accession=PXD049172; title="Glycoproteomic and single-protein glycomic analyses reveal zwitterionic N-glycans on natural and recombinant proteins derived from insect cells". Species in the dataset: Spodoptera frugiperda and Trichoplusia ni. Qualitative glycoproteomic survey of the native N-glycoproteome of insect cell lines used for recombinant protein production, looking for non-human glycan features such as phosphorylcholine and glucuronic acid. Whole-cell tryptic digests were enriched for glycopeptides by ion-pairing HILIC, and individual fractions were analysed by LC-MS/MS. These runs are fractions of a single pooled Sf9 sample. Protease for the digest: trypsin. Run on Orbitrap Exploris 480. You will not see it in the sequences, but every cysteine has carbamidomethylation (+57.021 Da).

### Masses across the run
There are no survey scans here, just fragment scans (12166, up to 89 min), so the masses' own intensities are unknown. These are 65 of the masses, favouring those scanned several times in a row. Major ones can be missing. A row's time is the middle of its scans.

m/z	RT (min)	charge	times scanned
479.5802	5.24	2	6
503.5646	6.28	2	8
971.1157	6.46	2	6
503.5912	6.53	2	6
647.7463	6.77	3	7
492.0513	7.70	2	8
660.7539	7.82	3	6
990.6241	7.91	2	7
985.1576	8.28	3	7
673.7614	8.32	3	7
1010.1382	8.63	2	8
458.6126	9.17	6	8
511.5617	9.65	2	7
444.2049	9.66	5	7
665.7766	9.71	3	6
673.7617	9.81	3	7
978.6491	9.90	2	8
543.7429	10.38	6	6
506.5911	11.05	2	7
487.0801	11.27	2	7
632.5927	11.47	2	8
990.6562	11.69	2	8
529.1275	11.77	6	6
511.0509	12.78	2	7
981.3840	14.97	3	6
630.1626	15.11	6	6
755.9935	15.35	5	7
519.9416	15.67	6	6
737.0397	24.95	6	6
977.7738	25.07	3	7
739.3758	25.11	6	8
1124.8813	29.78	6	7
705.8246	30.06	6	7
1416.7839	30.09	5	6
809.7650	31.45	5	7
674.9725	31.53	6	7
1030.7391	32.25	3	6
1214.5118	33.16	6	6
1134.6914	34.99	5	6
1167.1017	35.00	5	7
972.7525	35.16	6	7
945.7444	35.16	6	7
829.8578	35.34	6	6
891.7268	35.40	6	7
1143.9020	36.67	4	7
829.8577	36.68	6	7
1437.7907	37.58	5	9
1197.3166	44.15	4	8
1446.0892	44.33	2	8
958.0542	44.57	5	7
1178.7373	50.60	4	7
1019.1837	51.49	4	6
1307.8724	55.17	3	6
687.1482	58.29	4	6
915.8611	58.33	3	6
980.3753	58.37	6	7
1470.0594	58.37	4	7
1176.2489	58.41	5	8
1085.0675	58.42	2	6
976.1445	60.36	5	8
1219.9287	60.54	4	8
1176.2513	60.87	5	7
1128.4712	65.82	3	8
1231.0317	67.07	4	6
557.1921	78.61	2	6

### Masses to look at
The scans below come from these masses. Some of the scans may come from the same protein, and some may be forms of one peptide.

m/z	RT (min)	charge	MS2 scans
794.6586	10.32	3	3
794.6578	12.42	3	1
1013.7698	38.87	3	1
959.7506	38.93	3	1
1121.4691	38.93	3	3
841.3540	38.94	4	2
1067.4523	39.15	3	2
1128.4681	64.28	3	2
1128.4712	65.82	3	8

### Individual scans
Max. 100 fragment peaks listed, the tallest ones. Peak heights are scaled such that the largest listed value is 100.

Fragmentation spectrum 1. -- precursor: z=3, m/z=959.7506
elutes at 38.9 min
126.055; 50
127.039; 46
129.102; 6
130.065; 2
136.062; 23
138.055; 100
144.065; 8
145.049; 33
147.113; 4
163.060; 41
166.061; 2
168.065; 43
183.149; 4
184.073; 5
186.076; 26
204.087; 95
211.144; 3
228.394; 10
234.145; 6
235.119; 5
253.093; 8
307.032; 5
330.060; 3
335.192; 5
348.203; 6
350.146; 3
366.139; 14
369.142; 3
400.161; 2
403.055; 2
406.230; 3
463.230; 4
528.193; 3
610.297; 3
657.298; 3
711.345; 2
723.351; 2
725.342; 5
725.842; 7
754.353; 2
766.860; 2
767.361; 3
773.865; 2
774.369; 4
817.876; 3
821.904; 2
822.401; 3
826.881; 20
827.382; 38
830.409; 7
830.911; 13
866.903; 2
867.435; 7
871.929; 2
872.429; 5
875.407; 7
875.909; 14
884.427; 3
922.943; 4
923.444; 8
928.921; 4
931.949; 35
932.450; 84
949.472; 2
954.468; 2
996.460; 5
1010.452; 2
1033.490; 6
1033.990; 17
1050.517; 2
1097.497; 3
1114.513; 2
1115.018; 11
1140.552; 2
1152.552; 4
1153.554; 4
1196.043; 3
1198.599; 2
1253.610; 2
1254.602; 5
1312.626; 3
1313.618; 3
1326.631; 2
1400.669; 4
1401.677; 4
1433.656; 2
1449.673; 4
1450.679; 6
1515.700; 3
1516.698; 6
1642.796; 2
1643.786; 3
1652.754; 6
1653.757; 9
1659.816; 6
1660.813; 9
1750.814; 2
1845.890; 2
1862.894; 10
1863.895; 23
Proposed peptide: IPHDFTGVSWN(HexNAc2Hex5)ATSK as its M+1 isotope (prob. 90%)
Source protein: SFRICE_019022 (SFRICE_019022, A0A2H1WPI9)
Explained peaks: y1-H2O 129.102, HexNAc fragment 138.055, HexNAc fragment 144.065, y1 147.113, HexNAc-2H2O 168.065, a2 183.149, HexNAc-H2O 186.076, HexNAc 204.087, b2 211.144, y2 234.145, int. PH 235.119, int. HD 253.093, y3 335.192, b3 348.203, int. PHD 350.146, HexHexNAc 366.139, int. HDF 400.161, y4 406.230, b4 463.230, Hex2HexNAc 528.193, b5 610.297, b6 711.345, y13++ 725.342, y13++ 13C 725.842, y14++ 773.865, y14++ 13C 774.369, Y0++ 830.409, Y0++ 13C 830.911, b8 867.435, Y1++ 931.949, y9-NH3 932.450, y9 949.472, b9 954.468, y10-NH3 1033.490, y10 1050.517, Y3++ 1114.513, Y3++ 13C 1115.018, b10 1140.552, y12 1312.626, y13 1449.673, y13 13C 1450.679, Y0 1659.816, Y0 13C 1660.813, Y1 1862.894, Y1 13C 1863.895

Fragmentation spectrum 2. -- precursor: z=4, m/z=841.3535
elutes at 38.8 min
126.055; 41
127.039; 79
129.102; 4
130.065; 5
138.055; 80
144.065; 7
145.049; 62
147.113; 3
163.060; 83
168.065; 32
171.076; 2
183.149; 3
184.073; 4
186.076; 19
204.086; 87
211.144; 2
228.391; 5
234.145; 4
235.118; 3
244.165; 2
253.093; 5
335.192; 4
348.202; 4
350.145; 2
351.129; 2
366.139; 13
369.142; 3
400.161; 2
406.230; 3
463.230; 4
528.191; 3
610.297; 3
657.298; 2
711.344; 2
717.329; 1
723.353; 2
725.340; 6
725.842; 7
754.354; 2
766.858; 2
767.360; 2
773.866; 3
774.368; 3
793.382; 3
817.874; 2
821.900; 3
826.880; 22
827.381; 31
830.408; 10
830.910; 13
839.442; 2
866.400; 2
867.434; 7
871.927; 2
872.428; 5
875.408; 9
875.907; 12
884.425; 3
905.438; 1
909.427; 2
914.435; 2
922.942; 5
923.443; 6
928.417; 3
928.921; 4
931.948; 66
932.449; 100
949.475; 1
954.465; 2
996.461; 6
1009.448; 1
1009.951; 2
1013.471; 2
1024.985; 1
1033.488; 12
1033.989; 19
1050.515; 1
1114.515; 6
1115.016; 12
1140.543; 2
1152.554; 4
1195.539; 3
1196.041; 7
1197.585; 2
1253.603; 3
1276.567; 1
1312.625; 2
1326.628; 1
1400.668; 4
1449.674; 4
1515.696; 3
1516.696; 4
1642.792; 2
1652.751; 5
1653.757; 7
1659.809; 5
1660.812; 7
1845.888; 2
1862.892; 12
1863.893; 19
Proposed peptide: IPHDFTGVSWN(HexNAc2Hex8)ATSK (prob. 90%)
Source protein: SFRICE_019022 (SFRICE_019022, A0A2H1WPI9)
Explained peaks: y1-H2O 129.102, HexNAc fragment 138.055, HexNAc fragment 144.065, y1 147.113, HexNAc-2H2O 168.065, a2 183.149, HexNAc-H2O 186.076, HexNAc 204.086, b2 211.144, y2 234.145, int. PH 235.118, int. HD 253.093, y3 335.192, b3 348.202, int. PHD 350.145, HexHexNAc 366.139, int. HDF 400.161, y4 406.230, b4 463.230, Hex2HexNAc 528.191, b5 610.297, b6 711.344, y13++ 725.340, y13++ 13C 725.842, y14++ 773.866, y14++ 13C 774.368, y7 793.382, Y0++ 830.408, Y0++ 13C 830.910, a8 839.442, b8 867.434, Y1++ 931.948, y9-NH3 932.449, y9 949.475, b9 954.465, y10-NH3 1033.488, y10 1050.515, Y3++ 1114.515, Y3++ 13C 1115.016, b10 1140.543, Y4++ 1195.539, Y4++ 13C 1196.041, y11 1197.585, Y5++ 1276.567, y12 1312.625, y13 1449.674, Y0 1659.809, Y0 13C 1660.812, Y1 1862.892, Y1 13C 1863.893

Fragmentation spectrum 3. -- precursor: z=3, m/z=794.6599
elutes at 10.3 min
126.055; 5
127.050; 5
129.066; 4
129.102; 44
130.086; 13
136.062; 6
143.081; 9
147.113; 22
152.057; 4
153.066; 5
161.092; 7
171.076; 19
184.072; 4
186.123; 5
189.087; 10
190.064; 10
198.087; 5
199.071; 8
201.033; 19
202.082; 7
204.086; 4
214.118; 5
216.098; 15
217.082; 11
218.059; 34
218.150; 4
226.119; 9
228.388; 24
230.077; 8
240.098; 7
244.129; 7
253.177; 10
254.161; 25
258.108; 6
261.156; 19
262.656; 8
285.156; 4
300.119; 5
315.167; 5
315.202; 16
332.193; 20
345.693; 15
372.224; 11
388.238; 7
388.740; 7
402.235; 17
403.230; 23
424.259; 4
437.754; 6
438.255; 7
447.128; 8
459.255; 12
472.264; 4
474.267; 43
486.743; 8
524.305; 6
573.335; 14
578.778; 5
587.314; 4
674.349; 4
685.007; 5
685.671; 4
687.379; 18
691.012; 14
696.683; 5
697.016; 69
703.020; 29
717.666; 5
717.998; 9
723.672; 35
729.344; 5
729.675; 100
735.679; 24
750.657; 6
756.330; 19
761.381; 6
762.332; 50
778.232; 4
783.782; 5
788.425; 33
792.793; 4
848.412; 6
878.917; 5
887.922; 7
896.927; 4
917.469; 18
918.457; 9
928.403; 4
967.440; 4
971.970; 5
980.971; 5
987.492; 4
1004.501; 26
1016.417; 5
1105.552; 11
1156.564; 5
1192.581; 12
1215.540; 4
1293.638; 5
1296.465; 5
Proposed peptide: RPNRPS(ph)IAS(ph)NNS(ph)SSSQSGPAK (prob. 75%) / RPNRPS(ph)IASNNS(ph)S(ph)SSQSGPAK (prob. 10%)
Too few site-determining ions to place the modification firmly.
Source protein: Uncharacterized protein LOC118269558 isoform X1 (LOC118269558, A0A9R0D583), if the peptide is right
Explained peaks (best match): y1-H2O 129.102, y1-NH3 130.086, y1 147.113, y2 218.150, b2 254.161, b4++ 262.656, y6-H2O++ 285.156, y3 315.202, b6-H3PO4++ 345.693, y4 372.224, b7-H3PO4++ 402.235, b8-H3PO4++ 437.754, b8-H3PO4++ 13C 438.255, y5 459.255, b8++ 486.743, b4 524.305, y6 587.314, y7 674.349, y8 761.381, y9 848.412

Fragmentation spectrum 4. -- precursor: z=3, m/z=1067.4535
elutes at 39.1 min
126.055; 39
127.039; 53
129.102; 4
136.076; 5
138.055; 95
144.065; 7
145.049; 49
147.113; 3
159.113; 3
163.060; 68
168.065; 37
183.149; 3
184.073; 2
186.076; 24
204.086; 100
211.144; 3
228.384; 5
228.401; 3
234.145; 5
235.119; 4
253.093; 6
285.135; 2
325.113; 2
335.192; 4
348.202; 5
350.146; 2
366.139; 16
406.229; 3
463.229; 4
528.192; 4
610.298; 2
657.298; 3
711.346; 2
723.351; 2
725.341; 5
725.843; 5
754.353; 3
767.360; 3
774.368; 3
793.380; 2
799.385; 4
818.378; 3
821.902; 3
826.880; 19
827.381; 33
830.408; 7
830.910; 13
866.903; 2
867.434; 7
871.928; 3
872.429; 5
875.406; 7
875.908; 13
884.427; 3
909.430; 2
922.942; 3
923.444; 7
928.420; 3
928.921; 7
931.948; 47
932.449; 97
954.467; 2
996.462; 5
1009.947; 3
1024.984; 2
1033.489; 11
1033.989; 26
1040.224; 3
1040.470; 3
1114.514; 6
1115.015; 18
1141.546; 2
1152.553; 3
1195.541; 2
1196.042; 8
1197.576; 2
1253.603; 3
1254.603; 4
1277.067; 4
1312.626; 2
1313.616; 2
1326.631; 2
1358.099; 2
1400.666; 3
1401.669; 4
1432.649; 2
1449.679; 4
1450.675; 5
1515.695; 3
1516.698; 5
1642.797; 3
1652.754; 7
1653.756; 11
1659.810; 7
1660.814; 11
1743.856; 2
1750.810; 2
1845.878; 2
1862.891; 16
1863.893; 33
Proposed peptide: IPHDFTGVSWN(HexNAc2Hex7)ATSK (prob. 90%)
Source protein: SFRICE_019022 (SFRICE_019022, A0A2H1WPI9)
Explained peaks: y1-H2O 129.102, HexNAc fragment 138.055, HexNAc fragment 144.065, y1 147.113, HexNAc-2H2O 168.065, a2 183.149, HexNAc-H2O 186.076, HexNAc 204.086, b2 211.144, y2 234.145, int. PH 235.119, int. HD 253.093, y3 335.192, b3 348.202, int. PHD 350.146, HexHexNAc 366.139, y4 406.229, b4 463.229, Hex2HexNAc 528.192, b5 610.298, b6 711.346, y13++ 725.341, y13++ 13C 725.843, y7 793.380, Y0++ 830.408, Y0++ 13C 830.910, b8 867.434, Y1++ 931.948, y9-NH3 932.449, b9 954.467, y10-NH3 1033.489, Y3++ 1114.514, Y4++ 1195.541, y12 1312.626, y13-NH3 1432.649, y13 1449.679, y13 13C 1450.675, Y0 1659.810, Y0 13C 1660.814, Y1 1862.891, Y1 13C 1863.893

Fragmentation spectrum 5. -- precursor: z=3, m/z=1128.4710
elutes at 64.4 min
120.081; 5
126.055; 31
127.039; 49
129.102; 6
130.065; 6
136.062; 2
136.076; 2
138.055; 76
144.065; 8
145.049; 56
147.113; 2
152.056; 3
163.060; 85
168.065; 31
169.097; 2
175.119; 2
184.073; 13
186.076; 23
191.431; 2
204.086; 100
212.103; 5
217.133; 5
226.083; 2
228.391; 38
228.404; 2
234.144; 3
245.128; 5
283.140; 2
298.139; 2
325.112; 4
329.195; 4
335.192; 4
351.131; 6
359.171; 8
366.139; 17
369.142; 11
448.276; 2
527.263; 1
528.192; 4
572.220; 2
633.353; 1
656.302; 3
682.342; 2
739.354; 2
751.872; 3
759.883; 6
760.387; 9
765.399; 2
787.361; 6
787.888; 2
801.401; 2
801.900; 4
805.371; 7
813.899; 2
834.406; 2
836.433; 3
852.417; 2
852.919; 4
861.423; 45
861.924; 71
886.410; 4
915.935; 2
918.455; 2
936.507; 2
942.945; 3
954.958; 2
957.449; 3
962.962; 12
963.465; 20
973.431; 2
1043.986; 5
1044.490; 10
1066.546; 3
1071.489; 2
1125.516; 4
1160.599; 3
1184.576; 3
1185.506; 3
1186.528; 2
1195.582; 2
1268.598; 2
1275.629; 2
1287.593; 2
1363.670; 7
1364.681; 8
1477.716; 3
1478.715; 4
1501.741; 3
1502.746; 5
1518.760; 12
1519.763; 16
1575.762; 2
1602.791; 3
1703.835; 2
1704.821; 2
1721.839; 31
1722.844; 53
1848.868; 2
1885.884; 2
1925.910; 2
Proposed peptide: FPNPAEMVAN(HexNAc2Hex9)LTSK (prob. 90%)
Source protein: Glucosidase II subunit alpha (L8B8V1)
Explained peaks: imm F 120.081, y1-H2O 129.102, HexNAc fragment 138.055, HexNAc fragment 144.065, y1 147.113, HexNAc-2H2O 168.065, int. PA 169.097, HexNAc-H2O 186.076, HexNAc 204.086, int. PN 212.103, a2 217.133, y2 234.144, b2 245.128, int. NPA 283.140, int. PAE 298.139, y3 335.192, b3 359.171, HexHexNAc 366.139, y4 448.276, b5 527.263, Hex2HexNAc 528.192, y6 633.353, b6 656.302, Y0++ 759.883, Y0++ 13C 760.387, Y1++ 861.423, Y1++ 13C 861.924, b8 886.410, b9 957.449, Y2++ 962.962, Y2++ 13C 963.465, Y3++ 1043.986, Y3++ 13C 1044.490, b10 1071.489, y11 1160.599, b11 1184.576, b12-NH3 1268.598, Y0 1518.760, Y0 13C 1519.763, Y1 1721.839, Y1 13C 1722.844

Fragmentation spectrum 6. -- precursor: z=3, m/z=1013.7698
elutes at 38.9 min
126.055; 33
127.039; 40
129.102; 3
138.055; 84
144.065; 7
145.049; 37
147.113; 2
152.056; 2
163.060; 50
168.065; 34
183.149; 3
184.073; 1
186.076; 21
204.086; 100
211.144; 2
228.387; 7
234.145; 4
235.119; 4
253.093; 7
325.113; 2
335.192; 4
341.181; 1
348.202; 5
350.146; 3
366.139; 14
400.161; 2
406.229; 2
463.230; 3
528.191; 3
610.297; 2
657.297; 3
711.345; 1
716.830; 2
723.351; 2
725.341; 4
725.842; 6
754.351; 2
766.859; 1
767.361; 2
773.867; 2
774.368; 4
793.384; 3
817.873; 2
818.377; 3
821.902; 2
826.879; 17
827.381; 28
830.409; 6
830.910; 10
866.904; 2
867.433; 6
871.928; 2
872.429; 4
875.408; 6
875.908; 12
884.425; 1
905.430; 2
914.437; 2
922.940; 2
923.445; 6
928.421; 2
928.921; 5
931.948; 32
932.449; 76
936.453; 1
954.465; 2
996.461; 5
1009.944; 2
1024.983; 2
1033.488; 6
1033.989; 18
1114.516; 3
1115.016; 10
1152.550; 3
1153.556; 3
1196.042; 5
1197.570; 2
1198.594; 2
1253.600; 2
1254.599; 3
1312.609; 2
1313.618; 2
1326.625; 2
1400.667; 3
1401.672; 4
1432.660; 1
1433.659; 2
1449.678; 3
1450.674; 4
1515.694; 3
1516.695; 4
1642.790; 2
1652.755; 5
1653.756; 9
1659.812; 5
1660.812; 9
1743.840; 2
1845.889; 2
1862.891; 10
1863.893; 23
Proposed peptide: IPHDFTGVSWN(HexNAc2Hex6)ATSK as its M+1 isotope (prob. 90%)
Source protein: SFRICE_019022 (SFRICE_019022, A0A2H1WPI9)
Explained peaks: y1-H2O 129.102, HexNAc fragment 138.055, HexNAc fragment 144.065, y1 147.113, HexNAc-2H2O 168.065, a2 183.149, HexNAc-H2O 186.076, HexNAc 204.086, b2 211.144, y2 234.145, int. PH 235.119, int. HD 253.093, y3 335.192, b3 348.202, int. PHD 350.146, HexHexNAc 366.139, int. HDF 400.161, y4 406.229, b4 463.230, Hex2HexNAc 528.191, b5 610.297, b6 711.345, y13-NH3++ 716.830, y13++ 725.341, y13++ 13C 725.842, y14++ 773.867, y14++ 13C 774.368, y7 793.384, Y0++ 830.409, Y0++ 13C 830.910, b8 867.433, Y1++ 931.948, y9-NH3 932.449, b9-H2O 936.453, b9 954.465, y10-NH3 1033.488, Y3++ 1114.516, Y3++ 13C 1115.016, b11 1254.599, y12 1312.609, y12 13C 1313.618, y13 1449.678, y13 13C 1450.674, Y0 1659.812, Y0 13C 1660.812, Y1 1862.891, Y1 13C 1863.893

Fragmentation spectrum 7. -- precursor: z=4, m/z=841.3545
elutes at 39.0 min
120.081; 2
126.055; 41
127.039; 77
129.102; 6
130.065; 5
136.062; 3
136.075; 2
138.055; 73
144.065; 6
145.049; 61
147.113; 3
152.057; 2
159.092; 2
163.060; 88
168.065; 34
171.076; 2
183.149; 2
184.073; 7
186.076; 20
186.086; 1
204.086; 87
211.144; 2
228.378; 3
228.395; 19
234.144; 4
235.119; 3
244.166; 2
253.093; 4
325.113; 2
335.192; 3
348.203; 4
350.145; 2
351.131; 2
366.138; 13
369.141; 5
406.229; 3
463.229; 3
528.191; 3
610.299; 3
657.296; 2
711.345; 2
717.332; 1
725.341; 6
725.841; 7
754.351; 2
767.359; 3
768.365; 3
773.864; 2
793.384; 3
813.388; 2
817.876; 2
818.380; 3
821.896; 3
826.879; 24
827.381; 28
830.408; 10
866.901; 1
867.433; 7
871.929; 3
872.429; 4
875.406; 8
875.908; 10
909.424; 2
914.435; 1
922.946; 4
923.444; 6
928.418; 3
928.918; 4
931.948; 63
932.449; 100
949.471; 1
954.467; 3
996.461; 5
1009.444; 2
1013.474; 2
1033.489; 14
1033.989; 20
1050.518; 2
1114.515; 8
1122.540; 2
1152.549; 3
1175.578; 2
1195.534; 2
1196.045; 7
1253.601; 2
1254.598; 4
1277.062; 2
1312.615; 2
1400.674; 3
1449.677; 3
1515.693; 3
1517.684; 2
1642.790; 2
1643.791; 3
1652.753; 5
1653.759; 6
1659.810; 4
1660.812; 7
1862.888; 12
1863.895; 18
Proposed peptide: IPHDFTGVSWN(HexNAc2Hex8)ATSK (prob. 90%)
Source protein: SFRICE_019022 (SFRICE_019022, A0A2H1WPI9)
Explained peaks: imm F 120.081, y1-H2O 129.102, HexNAc fragment 138.055, HexNAc fragment 144.065, y1 147.113, HexNAc-2H2O 168.065, a2 183.149, HexNAc-H2O 186.076, int. NA 186.086, HexNAc 204.086, b2 211.144, y2 234.144, int. PH 235.119, int. HD 253.093, y3 335.192, b3 348.203, int. PHD 350.145, HexHexNAc 366.138, y4 406.229, b4 463.229, Hex2HexNAc 528.191, b5 610.299, b6 711.345, y13++ 725.341, y13++ 13C 725.841, b7 768.365, y14++ 773.864, y7 793.384, Y0++ 830.408, b8 867.433, Y1++ 931.948, y9-NH3 932.449, y9 949.471, b9 954.467, y10-NH3 1033.489, y10 1050.518, Y3++ 1114.515, b10-H2O 1122.540, Y4++ 1195.534, b11 1254.598, y12 1312.615, y13 1449.677, Y0 1659.810, Y0 13C 1660.812, Y1 1862.888, Y1 13C 1863.895

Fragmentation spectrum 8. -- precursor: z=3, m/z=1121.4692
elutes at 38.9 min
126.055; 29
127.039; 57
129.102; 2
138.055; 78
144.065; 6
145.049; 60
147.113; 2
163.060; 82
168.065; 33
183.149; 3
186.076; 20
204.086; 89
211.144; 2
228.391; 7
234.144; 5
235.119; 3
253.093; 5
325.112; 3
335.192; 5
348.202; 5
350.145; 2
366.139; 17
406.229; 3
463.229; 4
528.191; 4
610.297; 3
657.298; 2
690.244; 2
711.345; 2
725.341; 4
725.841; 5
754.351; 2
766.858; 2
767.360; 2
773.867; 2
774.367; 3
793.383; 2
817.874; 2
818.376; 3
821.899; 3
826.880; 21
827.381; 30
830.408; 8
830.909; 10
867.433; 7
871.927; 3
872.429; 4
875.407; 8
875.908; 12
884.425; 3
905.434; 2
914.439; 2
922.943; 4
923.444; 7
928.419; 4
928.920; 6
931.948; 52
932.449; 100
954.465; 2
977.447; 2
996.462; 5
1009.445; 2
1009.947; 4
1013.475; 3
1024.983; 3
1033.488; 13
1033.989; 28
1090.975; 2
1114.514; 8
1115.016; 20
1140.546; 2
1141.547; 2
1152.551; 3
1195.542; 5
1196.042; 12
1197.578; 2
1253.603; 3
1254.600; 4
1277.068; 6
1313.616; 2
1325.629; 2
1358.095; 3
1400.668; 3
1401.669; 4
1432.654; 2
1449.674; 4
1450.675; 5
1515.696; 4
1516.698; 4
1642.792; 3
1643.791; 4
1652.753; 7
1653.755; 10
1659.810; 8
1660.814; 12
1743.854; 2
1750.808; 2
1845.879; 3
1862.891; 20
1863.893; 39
Proposed peptide: IPHDFTGVSWN(HexNAc2Hex8)ATSK (prob. 90%)
Source protein: SFRICE_019022 (SFRICE_019022, A0A2H1WPI9)
Explained peaks: y1-H2O 129.102, HexNAc fragment 138.055, HexNAc fragment 144.065, y1 147.113, HexNAc-2H2O 168.065, a2 183.149, HexNAc-H2O 186.076, HexNAc 204.086, b2 211.144, y2 234.144, int. PH 235.119, int. HD 253.093, y3 335.192, b3 348.202, int. PHD 350.145, HexHexNAc 366.139, y4 406.229, b4 463.229, Hex2HexNAc 528.191, b5 610.297, b6 711.345, y13++ 725.341, y13++ 13C 725.841, y14++ 773.867, y14++ 13C 774.367, y7 793.383, Y0++ 830.408, Y0++ 13C 830.909, b8 867.433, Y1++ 931.948, y9-NH3 932.449, b9 954.465, y10-NH3 1033.488, Y3++ 1114.514, Y3++ 13C 1115.016, b10 1140.546, b10 13C 1141.547, Y4++ 1195.542, Y4++ 13C 1196.042, y11 1197.578, b12 1325.629, y13-NH3 1432.654, y13 1449.674, y13 13C 1450.675, Y0 1659.810, Y0 13C 1660.814, Y1 1862.891, Y1 13C 1863.893

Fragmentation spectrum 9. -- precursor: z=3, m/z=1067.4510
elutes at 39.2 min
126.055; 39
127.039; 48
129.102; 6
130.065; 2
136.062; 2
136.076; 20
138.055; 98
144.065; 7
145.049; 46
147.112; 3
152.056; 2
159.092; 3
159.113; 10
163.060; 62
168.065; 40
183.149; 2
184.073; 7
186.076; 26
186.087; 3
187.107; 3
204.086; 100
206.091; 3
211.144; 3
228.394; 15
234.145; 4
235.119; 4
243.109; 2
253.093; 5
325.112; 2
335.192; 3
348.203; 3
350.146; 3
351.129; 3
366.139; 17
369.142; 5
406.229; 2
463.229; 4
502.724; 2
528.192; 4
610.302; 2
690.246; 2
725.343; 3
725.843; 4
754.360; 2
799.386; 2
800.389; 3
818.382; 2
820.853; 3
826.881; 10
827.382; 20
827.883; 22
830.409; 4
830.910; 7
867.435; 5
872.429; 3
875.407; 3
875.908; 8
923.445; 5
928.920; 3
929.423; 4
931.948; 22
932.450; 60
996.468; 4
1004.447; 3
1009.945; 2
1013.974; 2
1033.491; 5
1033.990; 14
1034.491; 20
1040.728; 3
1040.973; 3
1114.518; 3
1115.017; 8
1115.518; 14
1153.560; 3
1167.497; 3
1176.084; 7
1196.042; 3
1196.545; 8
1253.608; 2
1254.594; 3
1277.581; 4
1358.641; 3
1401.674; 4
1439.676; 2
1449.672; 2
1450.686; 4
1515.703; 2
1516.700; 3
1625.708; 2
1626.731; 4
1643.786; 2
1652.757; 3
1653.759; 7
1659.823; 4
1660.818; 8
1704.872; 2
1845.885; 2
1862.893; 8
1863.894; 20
Proposed peptide: IPHDFTGVSWN(HexNAc2Hex7)ATSK (prob. 90%)
Source protein: SFRICE_019022 (SFRICE_019022, A0A2H1WPI9)
Explained peaks: y1-H2O 129.102, HexNAc fragment 138.055, HexNAc fragment 144.065, y1 147.112, int. VS-CO 159.113, HexNAc-2H2O 168.065, a2 183.149, HexNAc-H2O 186.076, int. NA 186.087, int. VS 187.107, HexNAc 204.086, b2 211.144, y2 234.145, int. PH 235.119, int. HD 253.093, y3 335.192, b3 348.203, int. PHD 350.146, HexHexNAc 366.139, y4 406.229, b4 463.229, Hex2HexNAc 528.192, b5 610.302, y13++ 725.343, y13++ 13C 725.843, Y0++ 830.409, Y0++ 13C 830.910, b8 867.435, Y1++ 931.948, y9-NH3 932.450, y10-NH3 1033.491, Y3++ 1114.518, Y3++ 13C 1115.017, Y3++ 13C2 1115.518, b11 1254.594, y13 1449.672, y13 13C 1450.686, Y0 1659.823, Y1 1862.893

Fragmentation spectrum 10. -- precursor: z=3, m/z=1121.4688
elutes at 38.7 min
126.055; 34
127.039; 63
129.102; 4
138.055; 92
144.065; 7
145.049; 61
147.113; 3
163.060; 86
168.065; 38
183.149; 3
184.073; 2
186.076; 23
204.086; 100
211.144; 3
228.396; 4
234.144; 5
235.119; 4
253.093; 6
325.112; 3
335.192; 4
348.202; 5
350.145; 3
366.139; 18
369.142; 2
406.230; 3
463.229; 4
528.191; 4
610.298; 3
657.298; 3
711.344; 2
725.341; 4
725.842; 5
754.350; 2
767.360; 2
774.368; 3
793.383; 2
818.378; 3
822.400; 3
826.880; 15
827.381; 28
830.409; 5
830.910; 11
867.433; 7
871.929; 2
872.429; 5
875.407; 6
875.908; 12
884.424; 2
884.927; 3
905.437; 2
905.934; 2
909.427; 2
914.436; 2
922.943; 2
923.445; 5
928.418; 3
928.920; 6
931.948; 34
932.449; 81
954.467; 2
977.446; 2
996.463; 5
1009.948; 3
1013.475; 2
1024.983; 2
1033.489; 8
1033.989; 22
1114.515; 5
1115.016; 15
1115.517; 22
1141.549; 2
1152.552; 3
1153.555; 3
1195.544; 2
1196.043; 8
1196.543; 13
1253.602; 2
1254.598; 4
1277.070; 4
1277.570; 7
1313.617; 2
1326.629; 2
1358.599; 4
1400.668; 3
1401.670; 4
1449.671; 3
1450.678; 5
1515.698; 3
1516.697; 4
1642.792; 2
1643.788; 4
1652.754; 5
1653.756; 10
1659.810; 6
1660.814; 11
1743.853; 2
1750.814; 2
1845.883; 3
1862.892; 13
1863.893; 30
Proposed peptide: IPHDFTGVSWN(HexNAc2Hex8)ATSK (prob. 90%)
Source protein: SFRICE_019022 (SFRICE_019022, A0A2H1WPI9)
Explained peaks: y1-H2O 129.102, HexNAc fragment 138.055, HexNAc fragment 144.065, y1 147.113, HexNAc-2H2O 168.065, a2 183.149, HexNAc-H2O 186.076, HexNAc 204.086, b2 211.144, y2 234.144, int. PH 235.119, int. HD 253.093, y3 335.192, b3 348.202, int. PHD 350.145, HexHexNAc 366.139, y4 406.230, b4 463.229, Hex2HexNAc 528.191, b5 610.298, b6 711.344, y13++ 725.341, y13++ 13C 725.842, y7 793.383, Y0++ 830.409, b8 867.433, Y1++ 931.948, y9-NH3 932.449, b9 954.467, y10-NH3 1033.489, Y3++ 1114.515, Y4++ 1195.544, b11 1254.598, y13 1449.671, y13 13C 1450.678, Y0 1659.810, Y0 13C 1660.814, Y1 1862.892

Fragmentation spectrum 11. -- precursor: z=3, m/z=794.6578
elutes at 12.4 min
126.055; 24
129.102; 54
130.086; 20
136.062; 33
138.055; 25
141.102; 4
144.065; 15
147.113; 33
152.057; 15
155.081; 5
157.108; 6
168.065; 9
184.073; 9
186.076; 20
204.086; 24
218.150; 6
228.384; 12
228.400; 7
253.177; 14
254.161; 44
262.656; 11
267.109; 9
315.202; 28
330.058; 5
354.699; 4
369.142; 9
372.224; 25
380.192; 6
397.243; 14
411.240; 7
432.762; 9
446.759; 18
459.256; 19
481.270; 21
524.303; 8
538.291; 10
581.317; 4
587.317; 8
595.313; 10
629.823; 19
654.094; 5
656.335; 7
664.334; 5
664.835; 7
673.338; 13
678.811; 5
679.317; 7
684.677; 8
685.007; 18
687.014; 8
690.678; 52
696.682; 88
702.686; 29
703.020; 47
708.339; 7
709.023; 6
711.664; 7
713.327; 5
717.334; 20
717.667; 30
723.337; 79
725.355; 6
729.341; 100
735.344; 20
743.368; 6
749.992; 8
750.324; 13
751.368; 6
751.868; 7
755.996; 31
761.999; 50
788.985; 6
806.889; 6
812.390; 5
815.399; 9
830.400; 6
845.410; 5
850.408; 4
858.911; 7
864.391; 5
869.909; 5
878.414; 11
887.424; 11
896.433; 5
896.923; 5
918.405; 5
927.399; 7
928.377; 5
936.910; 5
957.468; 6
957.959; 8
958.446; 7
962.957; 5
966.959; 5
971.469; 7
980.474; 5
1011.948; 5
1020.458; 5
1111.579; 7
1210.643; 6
Proposed peptide: RPNRPSIAS(ph)NNS(ph)SSS(ph)QSGPAK (prob. 65%) / RPNRPSIAS(ph)NNS(ph)SS(ph)SQSGPAK (prob. 20%) / RPNRPSIAS(ph)NNS(ph)S(ph)SSQSGPAK (prob. 10%)
Too few site-determining ions to place the modification firmly.
Source protein: Uncharacterized protein LOC118269558 isoform X1 (LOC118269558, A0A9R0D583)
Explained peaks (best match): y1-H2O 129.102, y1-NH3 130.086, y1 147.113, y2 218.150, b2 254.161, b4++ 262.656, y3 315.202, b6++ 354.699, y4 372.224, b7++ 411.240, b8++ 446.759, y5 459.256, b9-H3PO4++ 481.270, b4 524.303, b10-H3PO4++ 538.291, y6 587.317, b11-H3PO4++ 595.313, y7-H3PO4 656.335, b12-H3PO4++ 678.811, b12-H3PO4++ 13C 679.317, y8-H3PO4 743.368, precursor-H3PO4+++ 761.999, precursor-NH3+++ 788.985, y9-H3PO4 830.400, y9 928.377

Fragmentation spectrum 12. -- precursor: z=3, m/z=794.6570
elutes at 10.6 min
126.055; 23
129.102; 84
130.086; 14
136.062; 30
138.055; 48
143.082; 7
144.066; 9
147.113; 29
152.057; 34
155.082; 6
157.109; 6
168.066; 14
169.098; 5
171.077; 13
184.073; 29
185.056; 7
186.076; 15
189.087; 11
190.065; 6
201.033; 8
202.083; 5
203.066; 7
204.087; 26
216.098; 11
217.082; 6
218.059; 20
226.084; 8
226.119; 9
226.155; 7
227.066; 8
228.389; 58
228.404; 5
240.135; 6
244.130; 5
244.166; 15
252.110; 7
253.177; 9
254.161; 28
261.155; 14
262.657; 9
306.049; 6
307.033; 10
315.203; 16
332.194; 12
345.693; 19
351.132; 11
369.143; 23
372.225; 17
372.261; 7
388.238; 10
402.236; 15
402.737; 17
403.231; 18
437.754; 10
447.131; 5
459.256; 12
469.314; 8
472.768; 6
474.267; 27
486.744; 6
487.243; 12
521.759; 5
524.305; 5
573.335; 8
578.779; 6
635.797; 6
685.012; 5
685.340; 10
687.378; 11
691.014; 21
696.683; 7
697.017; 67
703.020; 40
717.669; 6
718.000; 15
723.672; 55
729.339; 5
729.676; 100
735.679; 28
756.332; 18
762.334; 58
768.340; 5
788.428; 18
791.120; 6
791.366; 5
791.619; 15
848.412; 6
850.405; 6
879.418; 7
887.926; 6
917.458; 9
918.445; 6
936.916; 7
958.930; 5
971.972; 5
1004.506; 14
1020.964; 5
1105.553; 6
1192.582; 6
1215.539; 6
Proposed peptide: RPNRPS(ph)IAS(ph)NNS(ph)SSSQSGPAK (prob. 60%) / RPNRPS(ph)IASNNS(ph)S(ph)SSQSGPAK (prob. 5%)
Too few site-determining ions to place the modification firmly.
Source protein: Uncharacterized protein LOC118269558 isoform X1 (LOC118269558, A0A9R0D583), if the peptide is right
Explained peaks (best match): y1-H2O 129.102, y1-NH3 130.086, y1 147.113, b2 254.161, b4++ 262.657, y3 315.203, b6-H3PO4++ 345.693, y4 372.225, b7-H3PO4++ 402.236, b8-H3PO4++ 437.754, y5 459.256, b8++ 486.744, b4 524.305, y9 848.412

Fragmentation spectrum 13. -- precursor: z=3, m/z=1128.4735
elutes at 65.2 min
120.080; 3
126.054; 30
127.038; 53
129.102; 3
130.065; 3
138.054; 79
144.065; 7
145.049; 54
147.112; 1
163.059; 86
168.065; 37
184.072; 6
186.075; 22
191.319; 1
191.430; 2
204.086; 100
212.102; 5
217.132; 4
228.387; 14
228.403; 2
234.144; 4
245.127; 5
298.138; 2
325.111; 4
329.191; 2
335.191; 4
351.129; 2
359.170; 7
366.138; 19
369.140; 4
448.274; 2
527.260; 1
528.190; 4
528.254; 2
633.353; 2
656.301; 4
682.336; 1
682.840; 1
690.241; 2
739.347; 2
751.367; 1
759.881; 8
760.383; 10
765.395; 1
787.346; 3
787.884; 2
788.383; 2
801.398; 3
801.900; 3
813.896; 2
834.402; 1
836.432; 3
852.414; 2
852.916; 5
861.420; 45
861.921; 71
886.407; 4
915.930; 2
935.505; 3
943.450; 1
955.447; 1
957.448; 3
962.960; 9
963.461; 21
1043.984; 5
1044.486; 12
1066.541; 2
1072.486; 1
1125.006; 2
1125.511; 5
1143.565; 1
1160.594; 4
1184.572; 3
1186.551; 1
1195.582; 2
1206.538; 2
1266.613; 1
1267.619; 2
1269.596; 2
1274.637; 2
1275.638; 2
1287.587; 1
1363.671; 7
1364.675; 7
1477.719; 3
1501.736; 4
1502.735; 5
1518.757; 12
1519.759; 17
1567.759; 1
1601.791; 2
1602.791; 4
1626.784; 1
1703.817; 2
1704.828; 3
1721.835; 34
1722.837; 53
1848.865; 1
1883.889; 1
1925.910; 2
Proposed peptide: FPNPAEMVAN(HexNAc2Hex9)LTSK (prob. 90%)
Source protein: Glucosidase II subunit alpha (L8B8V1)
Explained peaks: imm F 120.080, y1-H2O 129.102, HexNAc fragment 138.054, HexNAc fragment 144.065, y1 147.112, HexNAc-2H2O 168.065, HexNAc-H2O 186.075, HexNAc 204.086, int. PN 212.102, a2 217.132, y2 234.144, b2 245.127, int. PAE 298.138, y3 335.191, b3 359.170, HexHexNAc 366.138, y4 448.274, b5 527.260, Hex2HexNAc 528.190, y6 633.353, b6 656.301, Y0++ 759.881, Y0++ 13C 760.383, b7 787.346, Y1++ 861.420, Y1++ 13C 861.921, b8 886.407, b9 957.448, Y2++ 962.960, Y2++ 13C 963.461, Y3++ 1043.984, Y3++ 13C 1044.486, Y4++ 1125.006, y11-NH3 1143.565, y11 1160.594, b11 1184.572, b12-H2O 1267.619, y12 1274.637, y12 13C 1275.638, Y0 1518.757, Y0 13C 1519.759, Y1 1721.835, Y1 13C 1722.837

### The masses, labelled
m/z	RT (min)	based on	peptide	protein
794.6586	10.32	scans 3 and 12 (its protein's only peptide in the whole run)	RPNRPS(ph)IAS(ph)NNS(ph)SSSQSGPAK (uncertain)	Uncharacterized protein LOC118269558 isoform X1 (A0A9R0D583), if the peptide is right (rests on one peptide)
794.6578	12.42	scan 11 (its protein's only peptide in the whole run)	RPNRPSIAS(ph)NNS(ph)SSS(ph)QSGPAK (site uncertain)	Uncharacterized protein LOC118269558 isoform X1 (A0A9R0D583) (rests on one peptide)
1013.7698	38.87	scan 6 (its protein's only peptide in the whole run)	IPHDFTGVSWN(HexNAc2Hex6)ATSK as its M+1 isotope	SFRICE_019022 (A0A2H1WPI9) (rests on one peptide)
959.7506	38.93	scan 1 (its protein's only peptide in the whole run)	IPHDFTGVSWN(HexNAc2Hex5)ATSK as its M+1 isotope	SFRICE_019022 (A0A2H1WPI9) (rests on one peptide)
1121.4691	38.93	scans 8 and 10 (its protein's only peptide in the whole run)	IPHDFTGVSWN(HexNAc2Hex8)ATSK	SFRICE_019022 (A0A2H1WPI9) (rests on one peptide)
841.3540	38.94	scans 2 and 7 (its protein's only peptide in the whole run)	IPHDFTGVSWN(HexNAc2Hex8)ATSK	SFRICE_019022 (A0A2H1WPI9) (rests on one peptide)
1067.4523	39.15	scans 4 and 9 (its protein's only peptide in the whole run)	IPHDFTGVSWN(HexNAc2Hex7)ATSK	SFRICE_019022 (A0A2H1WPI9) (rests on one peptide)
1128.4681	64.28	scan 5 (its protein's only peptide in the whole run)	FPNPAEMVAN(HexNAc2Hex9)LTSK	Glucosidase II subunit alpha (L8B8V1) (rests on one peptide)
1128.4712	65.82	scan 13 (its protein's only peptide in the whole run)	FPNPAEMVAN(HexNAc2Hex9)LTSK	Glucosidase II subunit alpha (L8B8V1) (rests on one peptide)